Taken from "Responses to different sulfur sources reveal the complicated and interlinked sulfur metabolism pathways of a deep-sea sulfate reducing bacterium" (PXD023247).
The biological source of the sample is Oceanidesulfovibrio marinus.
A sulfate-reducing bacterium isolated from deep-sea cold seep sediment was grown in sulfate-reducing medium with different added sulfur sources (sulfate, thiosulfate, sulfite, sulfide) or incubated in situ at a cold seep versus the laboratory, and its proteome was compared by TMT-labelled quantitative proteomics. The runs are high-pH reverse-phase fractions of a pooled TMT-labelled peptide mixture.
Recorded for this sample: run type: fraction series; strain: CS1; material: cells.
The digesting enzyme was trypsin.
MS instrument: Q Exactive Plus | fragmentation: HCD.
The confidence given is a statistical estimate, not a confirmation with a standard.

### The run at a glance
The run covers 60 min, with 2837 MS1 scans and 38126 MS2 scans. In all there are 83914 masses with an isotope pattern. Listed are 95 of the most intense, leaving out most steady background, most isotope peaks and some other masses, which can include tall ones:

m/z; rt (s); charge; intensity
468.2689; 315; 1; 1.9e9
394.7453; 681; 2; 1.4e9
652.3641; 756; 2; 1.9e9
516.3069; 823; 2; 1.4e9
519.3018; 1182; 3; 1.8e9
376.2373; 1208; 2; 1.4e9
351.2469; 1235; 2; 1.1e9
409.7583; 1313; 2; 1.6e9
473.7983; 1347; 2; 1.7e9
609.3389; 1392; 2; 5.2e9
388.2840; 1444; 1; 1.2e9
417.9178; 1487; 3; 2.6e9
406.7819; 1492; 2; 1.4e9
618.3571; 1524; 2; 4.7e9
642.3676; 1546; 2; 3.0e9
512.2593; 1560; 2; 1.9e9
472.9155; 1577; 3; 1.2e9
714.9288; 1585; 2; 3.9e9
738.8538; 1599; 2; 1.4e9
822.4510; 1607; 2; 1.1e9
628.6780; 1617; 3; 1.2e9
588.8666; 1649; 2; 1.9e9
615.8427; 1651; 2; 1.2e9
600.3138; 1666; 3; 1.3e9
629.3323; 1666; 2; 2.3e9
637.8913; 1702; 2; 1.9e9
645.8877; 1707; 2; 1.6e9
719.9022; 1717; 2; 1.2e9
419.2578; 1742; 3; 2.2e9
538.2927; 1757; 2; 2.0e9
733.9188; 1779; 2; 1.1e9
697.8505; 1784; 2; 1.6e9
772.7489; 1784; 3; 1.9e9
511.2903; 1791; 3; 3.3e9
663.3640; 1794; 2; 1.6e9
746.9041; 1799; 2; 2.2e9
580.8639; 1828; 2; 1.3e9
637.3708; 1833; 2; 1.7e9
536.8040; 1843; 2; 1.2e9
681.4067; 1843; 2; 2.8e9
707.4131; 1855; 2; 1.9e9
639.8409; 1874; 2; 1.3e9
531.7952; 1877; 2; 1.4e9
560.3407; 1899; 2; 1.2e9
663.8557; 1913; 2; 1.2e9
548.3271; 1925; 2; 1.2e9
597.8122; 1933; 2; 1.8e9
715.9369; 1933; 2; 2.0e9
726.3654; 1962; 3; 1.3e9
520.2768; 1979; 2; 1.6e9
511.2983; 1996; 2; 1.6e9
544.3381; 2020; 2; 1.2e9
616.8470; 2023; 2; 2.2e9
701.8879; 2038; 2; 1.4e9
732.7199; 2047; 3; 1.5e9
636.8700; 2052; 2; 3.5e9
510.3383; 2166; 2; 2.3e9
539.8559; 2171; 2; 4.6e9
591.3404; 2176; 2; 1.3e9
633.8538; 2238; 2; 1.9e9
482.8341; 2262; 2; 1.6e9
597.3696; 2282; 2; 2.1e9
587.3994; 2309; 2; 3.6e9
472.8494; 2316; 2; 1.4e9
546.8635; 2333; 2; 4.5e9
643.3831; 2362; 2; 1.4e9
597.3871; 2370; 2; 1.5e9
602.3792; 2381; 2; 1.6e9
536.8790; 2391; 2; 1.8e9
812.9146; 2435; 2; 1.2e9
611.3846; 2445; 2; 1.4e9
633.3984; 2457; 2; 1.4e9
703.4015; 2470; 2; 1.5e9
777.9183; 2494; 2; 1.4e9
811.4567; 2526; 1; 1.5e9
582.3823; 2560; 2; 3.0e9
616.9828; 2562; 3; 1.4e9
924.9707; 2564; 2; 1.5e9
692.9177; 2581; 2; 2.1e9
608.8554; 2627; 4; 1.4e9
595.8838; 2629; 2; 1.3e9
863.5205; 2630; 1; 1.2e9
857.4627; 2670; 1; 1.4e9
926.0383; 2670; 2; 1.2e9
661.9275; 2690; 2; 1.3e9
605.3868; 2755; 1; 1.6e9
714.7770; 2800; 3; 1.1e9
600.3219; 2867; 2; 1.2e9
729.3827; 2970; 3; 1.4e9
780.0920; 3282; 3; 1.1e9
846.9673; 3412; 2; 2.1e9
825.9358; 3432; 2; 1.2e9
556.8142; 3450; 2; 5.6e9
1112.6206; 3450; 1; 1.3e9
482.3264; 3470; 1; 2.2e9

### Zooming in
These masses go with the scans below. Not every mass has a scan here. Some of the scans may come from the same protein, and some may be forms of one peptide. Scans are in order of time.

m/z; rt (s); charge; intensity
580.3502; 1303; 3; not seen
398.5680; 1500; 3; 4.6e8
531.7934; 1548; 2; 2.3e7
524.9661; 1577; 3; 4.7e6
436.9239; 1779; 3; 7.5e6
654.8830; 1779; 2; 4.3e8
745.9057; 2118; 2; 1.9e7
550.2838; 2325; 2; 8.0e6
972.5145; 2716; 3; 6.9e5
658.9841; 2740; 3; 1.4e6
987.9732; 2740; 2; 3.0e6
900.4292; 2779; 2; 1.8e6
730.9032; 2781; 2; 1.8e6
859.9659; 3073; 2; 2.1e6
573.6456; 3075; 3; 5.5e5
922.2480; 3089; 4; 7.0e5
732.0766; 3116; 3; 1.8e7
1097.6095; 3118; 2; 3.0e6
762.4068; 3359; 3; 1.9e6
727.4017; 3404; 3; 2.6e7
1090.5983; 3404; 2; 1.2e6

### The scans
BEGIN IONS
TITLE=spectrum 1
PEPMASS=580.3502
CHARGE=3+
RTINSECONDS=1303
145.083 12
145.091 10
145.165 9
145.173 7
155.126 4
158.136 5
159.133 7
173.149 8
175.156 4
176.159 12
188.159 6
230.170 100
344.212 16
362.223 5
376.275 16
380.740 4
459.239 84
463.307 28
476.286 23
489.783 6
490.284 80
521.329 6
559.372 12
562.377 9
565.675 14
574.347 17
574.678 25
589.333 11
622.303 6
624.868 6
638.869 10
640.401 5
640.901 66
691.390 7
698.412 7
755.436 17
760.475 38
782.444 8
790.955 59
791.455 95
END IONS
Matches: {"[TMT6plex]-NDYK[TMT6plex]PTVSK[TMT6plex]": 0.99}
Identified fragments:
| m/z | ion |
|---|---|
| 376.275 | y(1) |
| 463.307 | y(2) |
| 562.377 | y(3) |
| 760.475 | y(5) |
| 380.740 | y(5)++ |
| 559.372 | y(6)++ |
| 640.901 | y(7)++ |
| 698.412 | y(8)++ |
| 344.212 | b(1) |
| 459.239 | b(2) |
| 622.303 | b(3) |
| 490.284 | b(4)++ |
| 589.333 | b(6)++ |
| 638.869 | b(7)++ |
| 574.347 | p-H2O+++ |
| 521.329 | internal-YK[TMT6plex] |
| 230.170 | intact tag |
| 574.678 | p-H2O+++ isotope |

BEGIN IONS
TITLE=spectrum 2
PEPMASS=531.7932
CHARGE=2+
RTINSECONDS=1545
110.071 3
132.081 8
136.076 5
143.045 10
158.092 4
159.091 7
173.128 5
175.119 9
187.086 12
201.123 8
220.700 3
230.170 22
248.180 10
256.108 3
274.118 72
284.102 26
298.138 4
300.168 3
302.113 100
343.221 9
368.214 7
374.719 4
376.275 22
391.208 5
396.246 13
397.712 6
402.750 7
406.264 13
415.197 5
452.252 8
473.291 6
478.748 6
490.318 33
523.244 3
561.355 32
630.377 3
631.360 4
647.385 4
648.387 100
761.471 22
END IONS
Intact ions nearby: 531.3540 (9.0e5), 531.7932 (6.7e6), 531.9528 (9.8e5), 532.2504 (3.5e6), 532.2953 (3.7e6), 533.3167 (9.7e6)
Matches: {"DWISANK[TMT6plex]": 0.99}
Identified fragments:
| m/z | ion |
|---|---|
| 376.275 | y(1) |
| 490.318 | y(2) |
| 561.355 | y(3) |
| 648.387 | y(4) |
| 761.471 | y(5) |
| 302.113 | b(2) |
| 415.197 | b(3) |
| 473.291 | y(2)-NH3 |
| 630.377 | y(4)-H2O |
| 631.360 | y(4)-NH3 |
| 284.102 | b(2)-H2O |
| 274.118 | a(2) |
| 173.128 | internal-IS-CO |
| 201.123 | internal-IS |
| 300.168 | internal-WI |
| 159.091 | W immonium |
| 230.170 | intact tag |

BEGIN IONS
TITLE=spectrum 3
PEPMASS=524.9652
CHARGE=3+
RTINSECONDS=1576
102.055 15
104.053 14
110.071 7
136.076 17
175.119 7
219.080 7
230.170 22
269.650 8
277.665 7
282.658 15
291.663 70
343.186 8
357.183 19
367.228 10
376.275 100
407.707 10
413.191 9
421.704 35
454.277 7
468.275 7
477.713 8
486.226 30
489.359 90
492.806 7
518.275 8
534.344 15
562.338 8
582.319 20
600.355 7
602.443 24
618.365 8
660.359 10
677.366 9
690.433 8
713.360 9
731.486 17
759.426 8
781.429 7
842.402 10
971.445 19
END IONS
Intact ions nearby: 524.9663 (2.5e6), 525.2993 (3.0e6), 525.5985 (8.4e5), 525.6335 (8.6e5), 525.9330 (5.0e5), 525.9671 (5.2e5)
Matches: {"[TMT6plex]-HTNMEEIIK[TMT6plex]": 0.99}
Identified fragments:
| m/z | ion |
|---|---|
| 376.275 | y(1) |
| 489.359 | y(2) |
| 602.443 | y(3) |
| 731.486 | y(4) |
| 367.228 | b(1) |
| 468.275 | b(2) |
| 582.319 | b(3) |
| 291.663 | b(3)++ |
| 713.360 | b(4) |
| 357.183 | b(4)++ |
| 842.402 | b(5) |
| 421.704 | b(5)++ |
| 971.445 | b(6) |
| 486.226 | b(6)++ |
| 282.658 | b(3)-H2O++ |
| 413.191 | b(5)-NH3++ |
| 477.713 | b(6)-NH3++ |
| 102.055 | E immonium |
| 104.053 | M immonium |
| 110.071 | H immonium |
| 230.170 | intact tag |

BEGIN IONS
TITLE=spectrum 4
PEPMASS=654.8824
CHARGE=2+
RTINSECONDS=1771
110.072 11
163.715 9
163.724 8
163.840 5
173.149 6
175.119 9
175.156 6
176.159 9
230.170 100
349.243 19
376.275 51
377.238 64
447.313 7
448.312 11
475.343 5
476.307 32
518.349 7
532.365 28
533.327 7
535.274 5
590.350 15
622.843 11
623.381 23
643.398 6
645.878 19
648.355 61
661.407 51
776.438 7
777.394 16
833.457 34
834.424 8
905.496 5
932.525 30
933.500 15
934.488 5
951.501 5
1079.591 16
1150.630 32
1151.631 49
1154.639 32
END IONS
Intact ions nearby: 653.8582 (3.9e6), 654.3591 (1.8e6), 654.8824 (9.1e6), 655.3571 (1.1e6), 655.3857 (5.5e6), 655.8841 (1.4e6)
Matches: {"[TMT6plex]-FVGDEGVK[TMT6plex]": 0.99}
Identified fragments:
| m/z | ion |
|---|---|
| 376.275 | y(1) |
| 475.343 | y(2) |
| 532.365 | y(3) |
| 661.407 | y(4) |
| 776.438 | y(5) |
| 833.457 | y(6) |
| 932.525 | y(7) |
| 377.238 | b(1) |
| 476.307 | b(2) |
| 533.327 | b(3) |
| 648.355 | b(4) |
| 777.394 | b(5) |
| 834.424 | b(6) |
| 643.398 | y(4)-H2O |
| 349.243 | a(1) |
| 448.312 | a(2) |
| 645.878 | p-H2O++ |
| 230.170 | intact tag |

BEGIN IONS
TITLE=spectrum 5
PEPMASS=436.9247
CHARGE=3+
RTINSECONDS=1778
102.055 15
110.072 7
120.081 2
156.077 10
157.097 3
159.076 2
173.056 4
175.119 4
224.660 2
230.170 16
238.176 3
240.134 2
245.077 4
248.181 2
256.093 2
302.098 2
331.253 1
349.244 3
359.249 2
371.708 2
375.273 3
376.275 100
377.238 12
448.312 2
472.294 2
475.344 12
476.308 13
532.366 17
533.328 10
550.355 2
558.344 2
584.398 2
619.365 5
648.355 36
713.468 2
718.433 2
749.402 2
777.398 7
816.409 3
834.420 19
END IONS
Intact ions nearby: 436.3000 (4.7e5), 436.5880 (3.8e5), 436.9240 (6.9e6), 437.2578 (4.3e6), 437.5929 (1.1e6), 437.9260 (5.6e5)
Same neutral mass as scan 4, in a different charge state and at about the same time. Recurring here: that scan's b(2), b(3), b(4), b(5), b(6), y(1), y(2) and y(3).
Matches: {"[TMT6plex]-FVGDEGVK[TMT6plex]": 0.99}
Identified fragments:
| m/z | ion |
|---|---|
| 376.275 | y(1) |
| 475.344 | y(2) |
| 238.176 | y(2)++ |
| 532.366 | y(3) |
| 377.238 | b(1) |
| 476.308 | b(2) |
| 533.328 | b(3) |
| 648.355 | b(4) |
| 777.398 | b(5) |
| 834.420 | b(6) |
| 359.249 | y(1)-NH3 |
| 816.409 | b(6)-H2O |
| 349.244 | a(1) |
| 448.312 | a(2) |
| 749.402 | a(5) |
| 157.097 | internal-VG |
| 173.056 | internal-GD |
| 245.077 | internal-DE |
| 302.098 | internal-GDE |
| 102.055 | E immonium |
| 120.081 | F immonium |
| 230.170 | intact tag |

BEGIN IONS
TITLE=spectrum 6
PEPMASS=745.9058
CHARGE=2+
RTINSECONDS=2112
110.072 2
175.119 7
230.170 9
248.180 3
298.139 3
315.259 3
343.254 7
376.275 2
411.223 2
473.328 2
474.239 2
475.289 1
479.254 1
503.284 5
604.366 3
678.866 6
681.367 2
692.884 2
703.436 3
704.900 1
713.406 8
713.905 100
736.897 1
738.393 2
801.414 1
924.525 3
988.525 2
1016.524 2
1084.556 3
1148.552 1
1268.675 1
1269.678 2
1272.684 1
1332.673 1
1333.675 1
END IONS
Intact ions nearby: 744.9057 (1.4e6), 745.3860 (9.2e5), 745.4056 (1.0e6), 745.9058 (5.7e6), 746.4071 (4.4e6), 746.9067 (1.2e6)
Matches: {"[TMT6plex]-LC[Carbamidomethyl]PSNVGM[Oxidation]LVR": 0.90}
Identified fragments:
| m/z | ion |
|---|---|
| 175.119 | y(1) |
| 988.525 | y(9) |
| 1148.552 | y(10) |
| 343.254 | b(1) |
| 503.284 | b(2) |
| 801.414 | b(5) |
| 924.525 | y(9)-CH4SO |
| 1084.556 | y(10)-CH4SO |
| 315.259 | a(1) |
| 475.289 | a(2) |
| 713.905 | p-CH4SO++ |
| 736.897 | p-H2O++ |
| 230.170 | intact tag |

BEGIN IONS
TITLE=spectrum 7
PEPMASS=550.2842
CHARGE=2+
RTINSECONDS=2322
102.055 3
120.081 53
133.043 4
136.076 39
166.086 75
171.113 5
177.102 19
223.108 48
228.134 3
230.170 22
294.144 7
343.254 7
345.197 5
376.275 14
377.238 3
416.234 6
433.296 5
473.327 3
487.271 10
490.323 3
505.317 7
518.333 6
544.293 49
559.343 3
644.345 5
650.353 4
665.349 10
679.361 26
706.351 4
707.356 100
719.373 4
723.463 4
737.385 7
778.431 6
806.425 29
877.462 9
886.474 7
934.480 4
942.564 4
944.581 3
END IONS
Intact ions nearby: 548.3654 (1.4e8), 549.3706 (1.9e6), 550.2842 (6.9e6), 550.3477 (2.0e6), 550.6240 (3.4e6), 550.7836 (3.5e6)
Matches: {"[TMT6plex]-DAAGYVAGF": 0.99}
Identified fragments:
| m/z | ion |
|---|---|
| 166.086 | y(1) |
| 223.108 | y(2) |
| 294.144 | y(3) |
| 345.197 | b(1) |
| 416.234 | b(2) |
| 487.271 | b(3) |
| 544.293 | b(4) |
| 707.356 | b(5) |
| 806.425 | b(6) |
| 877.462 | b(7) |
| 934.480 | b(8) |
| 679.361 | a(5) |
| 778.431 | a(6) |
| 171.113 | internal-VA |
| 228.134 | internal-VAG |
| 120.081 | F immonium |
| 136.076 | Y immonium |
| 230.170 | intact tag |

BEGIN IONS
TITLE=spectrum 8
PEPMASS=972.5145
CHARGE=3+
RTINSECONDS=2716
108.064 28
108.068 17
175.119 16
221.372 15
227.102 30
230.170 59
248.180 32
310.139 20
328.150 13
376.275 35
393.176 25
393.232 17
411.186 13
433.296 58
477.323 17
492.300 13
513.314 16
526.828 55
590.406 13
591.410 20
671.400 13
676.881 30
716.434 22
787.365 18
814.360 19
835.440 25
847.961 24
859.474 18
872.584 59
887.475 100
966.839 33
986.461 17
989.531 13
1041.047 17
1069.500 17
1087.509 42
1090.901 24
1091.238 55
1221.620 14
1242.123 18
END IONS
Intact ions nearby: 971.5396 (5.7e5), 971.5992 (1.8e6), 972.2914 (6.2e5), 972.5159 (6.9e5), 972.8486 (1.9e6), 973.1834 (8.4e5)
Matches: {"[TMT6plex]-YVEVDSIADLNDNADK[TMT6plex]FDGK[TMT6plex]": 0.90}
Identified fragments:
| m/z | ion |
|---|---|
| 376.275 | y(1) |
| 433.296 | y(2) |
| 526.828 | y(5)++ |
| 676.881 | y(8)++ |
| 847.961 | y(11)++ |
| 1041.047 | y(15)++ |
| 393.232 | b(1) |
| 492.300 | b(2) |
| 835.440 | b(5) |
| 1221.620 | b(9) |
| 1242.123 | b(18)++ |
| 966.839 | p-NH3+++ |
| 230.170 | intact tag |

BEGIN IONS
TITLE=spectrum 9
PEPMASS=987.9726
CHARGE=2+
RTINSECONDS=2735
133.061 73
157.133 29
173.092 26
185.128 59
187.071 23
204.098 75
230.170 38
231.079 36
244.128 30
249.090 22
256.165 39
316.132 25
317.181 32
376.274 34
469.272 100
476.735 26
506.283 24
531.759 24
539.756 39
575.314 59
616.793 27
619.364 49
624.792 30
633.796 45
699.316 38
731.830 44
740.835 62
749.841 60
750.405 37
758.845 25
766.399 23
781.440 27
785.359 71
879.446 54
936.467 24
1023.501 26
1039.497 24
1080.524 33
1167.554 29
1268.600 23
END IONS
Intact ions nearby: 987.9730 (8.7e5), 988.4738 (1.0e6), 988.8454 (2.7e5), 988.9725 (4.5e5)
Matches: {"[TMT6plex]-FELMEGSGSTM[Oxidation]TAALAN": 0.99}
Identified fragments:
| m/z | ion |
|---|---|
| 133.061 | y(1) |
| 204.098 | y(2) |
| 317.181 | y(3) |
| 506.283 | b(2) |
| 619.364 | b(3) |
| 750.405 | b(4) |
| 879.446 | b(5) |
| 936.467 | b(6) |
| 1023.501 | b(7) |
| 1080.524 | b(8) |
| 1167.554 | b(9) |
| 1268.600 | b(10) |
| 187.071 | y(2)-NH3 |
| 244.128 | internal-TAA |
| 256.165 | internal-AAL |
| 230.170 | intact tag |

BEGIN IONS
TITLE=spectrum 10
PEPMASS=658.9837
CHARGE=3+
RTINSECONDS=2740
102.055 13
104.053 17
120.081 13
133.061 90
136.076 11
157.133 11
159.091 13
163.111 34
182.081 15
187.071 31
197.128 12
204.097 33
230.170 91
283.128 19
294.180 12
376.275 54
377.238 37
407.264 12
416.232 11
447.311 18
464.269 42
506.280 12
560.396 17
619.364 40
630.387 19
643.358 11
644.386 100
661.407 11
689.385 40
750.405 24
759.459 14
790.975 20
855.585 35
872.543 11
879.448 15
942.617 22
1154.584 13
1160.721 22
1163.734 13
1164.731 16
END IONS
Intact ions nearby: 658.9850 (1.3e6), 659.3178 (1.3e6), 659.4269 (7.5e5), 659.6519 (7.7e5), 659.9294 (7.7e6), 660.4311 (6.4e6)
The same neutral mass as scan 9, at another charge and at about the same time. Recurring here: scan 9's b(2), b(3), b(4), b(5), y(1) and y(2).
Matches: {"[TMT6plex]-FELMEGSGSTM[Oxidation]TAALAN": 0.90}
Identified fragments:
| m/z | ion |
|---|---|
| 133.061 | y(1) |
| 204.097 | y(2) |
| 377.238 | b(1) |
| 506.280 | b(2) |
| 619.364 | b(3) |
| 750.405 | b(4) |
| 879.448 | b(5) |
| 187.071 | y(2)-NH3 |
| 102.055 | E immonium |
| 104.053 | M immonium |
| 120.081 | F immonium |
| 230.170 | intact tag |

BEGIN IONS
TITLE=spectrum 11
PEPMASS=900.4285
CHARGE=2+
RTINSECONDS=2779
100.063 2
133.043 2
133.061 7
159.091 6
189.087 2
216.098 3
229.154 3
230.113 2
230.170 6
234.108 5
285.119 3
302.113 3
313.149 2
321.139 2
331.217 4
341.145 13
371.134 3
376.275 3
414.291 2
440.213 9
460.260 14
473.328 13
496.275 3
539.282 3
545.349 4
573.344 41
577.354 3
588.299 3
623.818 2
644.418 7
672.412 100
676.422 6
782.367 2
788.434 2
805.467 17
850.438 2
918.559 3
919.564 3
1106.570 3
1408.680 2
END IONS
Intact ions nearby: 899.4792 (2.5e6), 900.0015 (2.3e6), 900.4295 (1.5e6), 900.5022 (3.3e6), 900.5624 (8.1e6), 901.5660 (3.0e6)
Matches: {"[TMT6plex]-LAYVEWDC[Carbamidomethyl]AAASTN": 0.99}
Identified fragments:
| m/z | ion |
|---|---|
| 133.061 | y(1) |
| 234.108 | y(2) |
| 321.139 | y(3) |
| 414.291 | b(2) |
| 577.354 | b(3) |
| 676.422 | b(4) |
| 805.467 | b(5) |
| 1106.570 | b(7) |
| 1408.680 | b(10) |
| 216.098 | y(2)-H2O |
| 133.043 | C(cam) immonium |
| 159.091 | W immonium |
| 230.170 | intact tag |

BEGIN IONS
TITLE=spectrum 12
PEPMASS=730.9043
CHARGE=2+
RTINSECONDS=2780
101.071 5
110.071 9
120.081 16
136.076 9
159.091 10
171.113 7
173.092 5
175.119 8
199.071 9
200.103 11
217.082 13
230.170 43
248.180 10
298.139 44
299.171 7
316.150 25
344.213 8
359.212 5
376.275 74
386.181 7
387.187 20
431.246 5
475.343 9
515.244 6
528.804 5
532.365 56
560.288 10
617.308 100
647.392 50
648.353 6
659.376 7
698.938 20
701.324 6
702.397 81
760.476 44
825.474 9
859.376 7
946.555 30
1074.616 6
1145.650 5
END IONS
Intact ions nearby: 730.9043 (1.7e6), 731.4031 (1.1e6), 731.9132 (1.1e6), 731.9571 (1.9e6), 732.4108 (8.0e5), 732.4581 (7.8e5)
Matches: {"DTVAQWLDGVK[TMT6plex]": 0.99}
Identified fragments:
| m/z | ion |
|---|---|
| 376.275 | y(1) |
| 475.343 | y(2) |
| 532.365 | y(3) |
| 647.392 | y(4) |
| 760.476 | y(5) |
| 946.555 | y(6) |
| 1074.616 | y(7) |
| 1145.650 | y(8) |
| 217.082 | b(2) |
| 316.150 | b(3) |
| 387.187 | b(4) |
| 515.244 | b(5) |
| 701.324 | b(6) |
| 528.804 | y(7)-H2O++ |
| 199.071 | b(2)-H2O |
| 298.139 | b(3)-H2O |
| 171.113 | internal-VA |
| 200.103 | internal-AQ |
| 299.171 | internal-VAQ |
| 386.181 | internal-AQW |
| 101.071 | Q immonium |
| 159.091 | W immonium |
| 230.170 | intact tag |

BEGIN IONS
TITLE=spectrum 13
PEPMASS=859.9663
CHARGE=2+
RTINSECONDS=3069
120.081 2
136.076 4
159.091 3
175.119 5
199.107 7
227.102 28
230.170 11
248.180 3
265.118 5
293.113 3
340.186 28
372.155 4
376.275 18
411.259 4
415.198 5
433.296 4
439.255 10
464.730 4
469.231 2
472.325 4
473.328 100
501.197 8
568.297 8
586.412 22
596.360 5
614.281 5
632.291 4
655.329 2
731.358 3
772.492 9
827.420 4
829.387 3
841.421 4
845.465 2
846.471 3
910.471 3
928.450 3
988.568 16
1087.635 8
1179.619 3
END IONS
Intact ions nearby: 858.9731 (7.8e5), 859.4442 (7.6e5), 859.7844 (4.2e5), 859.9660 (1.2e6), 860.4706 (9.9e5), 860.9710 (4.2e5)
Matches: {"EYPELVESWLPK[TMT6plex]": 0.99}
Identified fragments:
| m/z | ion |
|---|---|
| 376.275 | y(1) |
| 473.328 | y(2) |
| 586.412 | y(3) |
| 772.492 | y(4) |
| 988.568 | y(6) |
| 1087.635 | y(7) |
| 293.113 | b(2) |
| 632.291 | b(5) |
| 731.358 | b(6) |
| 372.155 | b(3)-H2O |
| 501.197 | b(4)-H2O |
| 614.281 | b(5)-H2O |
| 265.118 | a(2) |
| 199.107 | internal-PE-CO |
| 227.102 | internal-PE |
| 340.186 | internal-PEL |
| 439.255 | internal-PELV |
| 568.297 | internal-PELVE |
| 655.329 | internal-PELVES |
| 136.076 | Y immonium |
| 159.091 | W immonium |
| 230.170 | intact tag |

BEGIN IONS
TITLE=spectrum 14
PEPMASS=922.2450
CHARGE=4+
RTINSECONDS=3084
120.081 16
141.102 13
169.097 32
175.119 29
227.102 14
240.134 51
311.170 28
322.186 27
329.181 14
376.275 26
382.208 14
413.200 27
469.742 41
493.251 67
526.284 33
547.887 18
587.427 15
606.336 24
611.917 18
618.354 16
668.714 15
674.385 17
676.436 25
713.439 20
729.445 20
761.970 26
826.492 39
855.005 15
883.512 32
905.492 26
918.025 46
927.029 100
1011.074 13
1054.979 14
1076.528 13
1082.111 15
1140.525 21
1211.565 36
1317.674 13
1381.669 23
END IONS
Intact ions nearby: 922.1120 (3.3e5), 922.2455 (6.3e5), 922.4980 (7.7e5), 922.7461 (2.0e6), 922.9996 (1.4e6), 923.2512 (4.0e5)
Matches: {"[TMT6plex]-K[TMT6plex]PLVVVGAEGNEGGSPAAAAAGIAC[Carbamidomethyl]NM[Oxidation]LLGNFR": 0.99}
Identified fragments:
| m/z | ion |
|---|---|
| 175.119 | y(1) |
| 322.186 | y(2) |
| 493.251 | y(4) |
| 606.336 | y(5) |
| 1140.525 | y(9) |
| 1211.565 | y(10) |
| 1381.669 | y(12) |
| 587.427 | b(1) |
| 547.887 | b(6)++ |
| 611.917 | b(8)++ |
| 676.436 | b(9)++ |
| 761.970 | b(11)++ |
| 826.492 | b(12)++ |
| 855.005 | b(13)++ |
| 883.512 | b(14)++ |
| 927.029 | b(15)++ |
| 1011.074 | b(17)++ |
| 1082.111 | b(19)++ |
| 1076.528 | y(9)-CH4SO |
| 1317.674 | y(12)-CH4SO |
| 918.025 | b(15)-H2O++ |
| 141.102 | internal-PA-CO |
| 169.097 | internal-PA |
| 240.134 | internal-PAA |
| 311.170 | internal-PAAA |
| 382.208 | internal-PAAAA |
| 120.081 | F immonium |

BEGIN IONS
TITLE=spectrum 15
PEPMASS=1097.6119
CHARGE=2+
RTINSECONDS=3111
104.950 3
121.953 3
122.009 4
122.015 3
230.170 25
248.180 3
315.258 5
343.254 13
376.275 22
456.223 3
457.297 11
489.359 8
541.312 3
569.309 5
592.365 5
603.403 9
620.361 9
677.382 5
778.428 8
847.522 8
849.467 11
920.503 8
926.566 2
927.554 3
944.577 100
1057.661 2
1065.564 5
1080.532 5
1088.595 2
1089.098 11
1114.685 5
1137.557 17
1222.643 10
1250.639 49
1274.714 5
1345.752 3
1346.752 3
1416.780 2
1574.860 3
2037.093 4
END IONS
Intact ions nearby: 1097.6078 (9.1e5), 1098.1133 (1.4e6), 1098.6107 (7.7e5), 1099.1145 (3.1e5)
Matches: {"[TMT6plex]-LNYGTAAC[Carbamidomethyl]GIPPFNLK[TMT6plex]": 0.99}
Identified fragments:
| m/z | ion |
|---|---|
| 376.275 | y(1) |
| 489.359 | y(2) |
| 603.403 | y(3) |
| 847.522 | y(5) |
| 944.577 | y(6) |
| 1057.661 | y(7) |
| 1114.685 | y(8) |
| 1274.714 | y(9) |
| 1345.752 | y(10) |
| 1416.780 | y(11) |
| 1574.860 | y(13) |
| 343.254 | b(1) |
| 457.297 | b(2) |
| 620.361 | b(3) |
| 677.382 | b(4) |
| 778.428 | b(5) |
| 849.467 | b(6) |
| 920.503 | b(7) |
| 1080.532 | b(8) |
| 1137.557 | b(9) |
| 1250.639 | b(10) |
| 927.554 | y(6)-NH3 |
| 315.258 | a(1) |
| 592.365 | a(3) |
| 1222.643 | a(10) |
| 1088.595 | p-H2O++ |
| 1089.098 | p-NH3++ |
| 456.223 | internal-PPFN |
| 569.309 | internal-PPFNL |
| 230.170 | intact tag |
| 1346.752 | y(10) isotope |

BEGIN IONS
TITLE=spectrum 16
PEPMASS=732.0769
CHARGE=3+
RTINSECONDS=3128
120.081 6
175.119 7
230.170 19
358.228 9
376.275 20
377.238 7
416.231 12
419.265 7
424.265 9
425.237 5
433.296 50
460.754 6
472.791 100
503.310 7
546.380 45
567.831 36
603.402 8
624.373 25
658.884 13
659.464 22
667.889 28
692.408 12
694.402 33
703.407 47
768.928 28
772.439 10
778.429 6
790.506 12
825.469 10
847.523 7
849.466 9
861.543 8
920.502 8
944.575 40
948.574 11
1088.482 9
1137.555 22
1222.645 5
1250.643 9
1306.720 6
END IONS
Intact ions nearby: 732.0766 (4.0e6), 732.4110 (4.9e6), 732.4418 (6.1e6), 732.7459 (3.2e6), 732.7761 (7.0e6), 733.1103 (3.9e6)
Same neutral mass as scan 15, in a different charge state and at about the same time. The peaks in common include that scan's b(6), b(7), b(9), b(10), y(1), y(3), y(5) and y(6).
Matches: {"[TMT6plex]-LNYGTAAC[Carbamidomethyl]GIPPFNLK[TMT6plex]": 0.99}
Identified fragments:
| m/z | ion |
|---|---|
| 376.275 | y(1) |
| 603.402 | y(3) |
| 847.523 | y(5) |
| 424.265 | y(5)++ |
| 944.575 | y(6) |
| 472.791 | y(6)++ |
| 778.429 | b(5) |
| 849.466 | b(6) |
| 920.502 | b(7) |
| 1137.555 | b(9) |
| 1250.643 | b(10) |
| 1222.645 | a(10) |
| 120.081 | F immonium |
| 230.170 | intact tag |
Probably mixed in: [TMT6plex]-K[TMT6plex]YSPAEISAMILGK[TMT6plex], charge 3, m/z 732.44; its peaks: y(2) 433.296, y(3) 546.380, y(4) 659.464, y(5) 790.506, y(6) 861.543, y(7) 948.574

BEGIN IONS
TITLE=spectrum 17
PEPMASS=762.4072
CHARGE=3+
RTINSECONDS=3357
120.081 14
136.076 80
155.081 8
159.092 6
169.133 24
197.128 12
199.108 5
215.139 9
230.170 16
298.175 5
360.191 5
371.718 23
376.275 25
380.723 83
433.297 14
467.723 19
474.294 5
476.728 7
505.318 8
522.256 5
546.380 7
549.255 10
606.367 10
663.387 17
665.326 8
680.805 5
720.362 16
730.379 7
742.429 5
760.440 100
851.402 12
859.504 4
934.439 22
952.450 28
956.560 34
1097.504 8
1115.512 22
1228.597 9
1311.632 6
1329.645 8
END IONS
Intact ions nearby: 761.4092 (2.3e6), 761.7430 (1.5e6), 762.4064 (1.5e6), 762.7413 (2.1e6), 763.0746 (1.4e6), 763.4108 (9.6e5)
Matches: {"[TMT6plex]-LMMDMTYLTPVPGTEK[TMT6plex]": 0.99}
Identified fragments:
| m/z | ion |
|---|---|
| 376.275 | y(1) |
| 505.318 | y(2) |
| 606.367 | y(3) |
| 663.387 | y(4) |
| 760.440 | y(5) |
| 380.723 | y(5)++ |
| 859.504 | y(6) |
| 956.560 | y(7) |
| 474.294 | b(2) |
| 720.362 | b(4) |
| 851.402 | b(5) |
| 952.450 | b(6) |
| 1115.512 | b(7) |
| 1228.597 | b(8) |
| 1329.645 | b(9) |
| 742.429 | y(5)-H2O |
| 371.718 | y(5)-H2O++ |
| 934.439 | b(6)-H2O |
| 1097.504 | b(7)-H2O |
| 1311.632 | b(9)-H2O |
| 155.081 | internal-PG |
| 169.133 | internal-PV-CO |
| 197.128 | internal-PV |
| 199.108 | internal-TP |
| 215.139 | internal-LT |
| 298.175 | internal-TPV |
| 136.076 | Y immonium |
| 230.170 | intact tag |

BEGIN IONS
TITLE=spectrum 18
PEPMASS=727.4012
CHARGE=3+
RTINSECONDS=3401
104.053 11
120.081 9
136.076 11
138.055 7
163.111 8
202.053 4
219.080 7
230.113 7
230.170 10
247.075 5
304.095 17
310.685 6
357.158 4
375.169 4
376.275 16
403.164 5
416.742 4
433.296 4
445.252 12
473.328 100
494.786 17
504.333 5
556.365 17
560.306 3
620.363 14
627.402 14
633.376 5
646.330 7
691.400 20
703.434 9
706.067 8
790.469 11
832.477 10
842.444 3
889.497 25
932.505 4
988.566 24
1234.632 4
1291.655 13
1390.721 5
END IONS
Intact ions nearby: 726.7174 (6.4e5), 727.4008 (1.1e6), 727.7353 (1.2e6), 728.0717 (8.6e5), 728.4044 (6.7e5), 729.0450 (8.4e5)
Matches: {"[TMT6plex]-VNIFEGVMDGVVAM[Oxidation]PK[TMT6plex]": 0.99}
Identified fragments:
| m/z | ion |
|---|---|
| 376.275 | y(1) |
| 473.328 | y(2) |
| 620.363 | y(3) |
| 310.685 | y(3)++ |
| 691.400 | y(4) |
| 790.469 | y(5) |
| 556.365 | b(3) |
| 703.434 | b(4) |
| 832.477 | b(5) |
| 889.497 | b(6) |
| 988.566 | b(7) |
| 1234.632 | b(9) |
| 1291.655 | b(10) |
| 1390.721 | b(11) |
| 627.402 | y(4)-CH4SO |
| 706.067 | p-CH4SO+++ |
| 219.080 | internal-AM[Oxidation] |
| 247.075 | internal-MD |
| 304.095 | internal-MDG |
| 403.164 | internal-GVMD |
| 104.053 | M immonium |
| 120.081 | F immonium |
| 230.170 | intact tag |

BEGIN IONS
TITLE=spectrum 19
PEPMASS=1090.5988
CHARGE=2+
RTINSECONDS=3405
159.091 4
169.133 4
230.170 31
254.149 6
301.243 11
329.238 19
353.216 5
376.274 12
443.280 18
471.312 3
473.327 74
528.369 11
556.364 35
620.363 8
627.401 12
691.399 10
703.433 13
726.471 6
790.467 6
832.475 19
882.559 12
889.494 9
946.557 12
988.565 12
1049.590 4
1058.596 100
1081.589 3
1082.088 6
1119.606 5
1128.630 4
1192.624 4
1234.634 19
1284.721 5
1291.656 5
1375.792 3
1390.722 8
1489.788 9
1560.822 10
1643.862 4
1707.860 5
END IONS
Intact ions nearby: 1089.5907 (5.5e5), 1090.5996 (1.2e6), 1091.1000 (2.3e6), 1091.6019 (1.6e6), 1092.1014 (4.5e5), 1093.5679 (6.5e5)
Same neutral mass as scan 18, in a different charge state and at about the same time. The peaks in common include scan 18's b(9), b(10), b(11), y(1), y(2), y(3), y(4) and y(5).
Matches: {"[TMT6plex]-VNIFEGVMDGVVAM[Oxidation]PK[TMT6plex]": 0.99}
Identified fragments:
| m/z | ion |
|---|---|
| 376.274 | y(1) |
| 473.327 | y(2) |
| 620.363 | y(3) |
| 691.399 | y(4) |
| 790.467 | y(5) |
| 946.557 | y(7) |
| 1192.624 | y(9) |
| 329.238 | b(1) |
| 443.280 | b(2) |
| 556.364 | b(3) |
| 703.433 | b(4) |
| 832.475 | b(5) |
| 889.494 | b(6) |
| 988.565 | b(7) |
| 1119.606 | b(8) |
| 1234.634 | b(9) |
| 1291.656 | b(10) |
| 1390.722 | b(11) |
| 1489.788 | b(12) |
| 1560.822 | b(13) |
| 1707.860 | b(14) |
| 627.401 | y(4)-CH4SO |
| 726.471 | y(5)-CH4SO |
| 882.559 | y(7)-CH4SO |
| 1128.630 | y(9)-CH4SO |
| 1284.721 | y(11)-CH4SO |
| 1643.862 | b(14)-CH4SO |
| 301.243 | a(1) |
| 528.369 | a(3) |
| 1058.596 | p-CH4SO++ |
| 1081.589 | p-H2O++ |
| 1082.088 | p-NH3++ |
| 230.170 | intact tag |

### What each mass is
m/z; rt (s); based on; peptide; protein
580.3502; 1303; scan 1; [TMT6plex]-NDYK[TMT6plex]PTVSK[TMT6plex]; Molybdopterin oxidoreductase (A0ABX6NFB7)
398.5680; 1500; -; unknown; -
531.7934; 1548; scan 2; DWISANK[TMT6plex]; Glycine/betaine ABC transporter substrate-binding protein (A0ABX6NI35)
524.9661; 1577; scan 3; [TMT6plex]-HTNMEEIIK[TMT6plex]; Glycine/betaine ABC transporter substrate-binding protein (A0ABX6NI35)
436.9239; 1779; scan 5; [TMT6plex]-FVGDEGVK[TMT6plex]; Glycine/betaine ABC transporter substrate-binding protein (A0ABX6NI35)
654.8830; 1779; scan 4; [TMT6plex]-FVGDEGVK[TMT6plex]; Glycine/betaine ABC transporter substrate-binding protein (A0ABX6NI35)
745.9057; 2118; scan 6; [TMT6plex]-LC[Carbamidomethyl]PSNVGM[Oxidation]LVR; Molybdopterin oxidoreductase (A0ABX6NFB7)
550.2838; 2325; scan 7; [TMT6plex]-DAAGYVAGF; Molybdopterin oxidoreductase (A0ABX6NFB7)
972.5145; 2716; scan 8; [TMT6plex]-YVEVDSIADLNDNADK[TMT6plex]FDGK[TMT6plex]; Glycine betaine ABC transporter substrate-binding protein (A0ABX6NBV0)
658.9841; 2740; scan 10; [TMT6plex]-FELMEGSGSTM[Oxidation]TAALAN; Glycine betaine ABC transporter substrate-binding protein (A0ABX6NBV0)
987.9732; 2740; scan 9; [TMT6plex]-FELMEGSGSTM[Oxidation]TAALAN; Glycine betaine ABC transporter substrate-binding protein (A0ABX6NBV0)
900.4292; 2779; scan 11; [TMT6plex]-LAYVEWDC[Carbamidomethyl]AAASTN; Glycine betaine ABC transporter substrate-binding protein (A0ABX6NBV0)
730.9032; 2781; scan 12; DTVAQWLDGVK[TMT6plex]; Glycine/betaine ABC transporter substrate-binding protein (A0ABX6NI35)
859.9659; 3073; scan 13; EYPELVESWLPK[TMT6plex]; Glycine betaine ABC transporter substrate-binding protein (A0ABX6NBV0)
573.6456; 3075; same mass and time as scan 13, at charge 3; EYPELVESWLPK[TMT6plex]; Glycine betaine ABC transporter substrate-binding protein (A0ABX6NBV0)
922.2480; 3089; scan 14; [TMT6plex]-K[TMT6plex]PLVVVGAEGNEGGSPAAAAAGIAC[Carbamidomethyl]NM[Oxidation]LLGNFR; Molybdopterin oxidoreductase (A0ABX6NFB7)
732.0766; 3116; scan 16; [TMT6plex]-LNYGTAAC[Carbamidomethyl]GIPPFNLK[TMT6plex]; Molybdopterin oxidoreductase (A0ABX6NFB7)
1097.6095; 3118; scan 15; [TMT6plex]-LNYGTAAC[Carbamidomethyl]GIPPFNLK[TMT6plex]; Molybdopterin oxidoreductase (A0ABX6NFB7)
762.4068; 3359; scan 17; [TMT6plex]-LMMDMTYLTPVPGTEK[TMT6plex]; Glycine/betaine ABC transporter substrate-binding protein (A0ABX6NI35)
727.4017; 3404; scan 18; [TMT6plex]-VNIFEGVMDGVVAM[Oxidation]PK[TMT6plex]; Molybdopterin oxidoreductase (A0ABX6NFB7)
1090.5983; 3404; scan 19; [TMT6plex]-VNIFEGVMDGVVAM[Oxidation]PK[TMT6plex]; Molybdopterin oxidoreductase (A0ABX6NFB7)

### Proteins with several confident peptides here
- Scans 1, 6, 7, 14, 15, 16, 18 and 19: 6 peptides of Molybdopterin oxidoreductase (E8L03_08255, A0ABX6NFB7). These scans cover residues 50-69, 323-355, 377-385, 560-575 and 620-635 of its 680 residues.
- Scans 2, 3, 4, 5, 12 and 17: 5 peptides of Glycine/betaine ABC transporter substrate-binding protein (E8L03_12620, A0ABX6NI35). These scans cover residues 117-124, 150-158, 203-218 and 274-291 of its 306 residues.
- Scans 8, 9, 10, 11 and 13: 4 peptides of Glycine betaine ABC transporter substrate-binding protein (E8L03_01720, A0ABX6NBV0). These scans cover residues 31-44, 119-138, 164-180 and 274-285 of its 286 residues.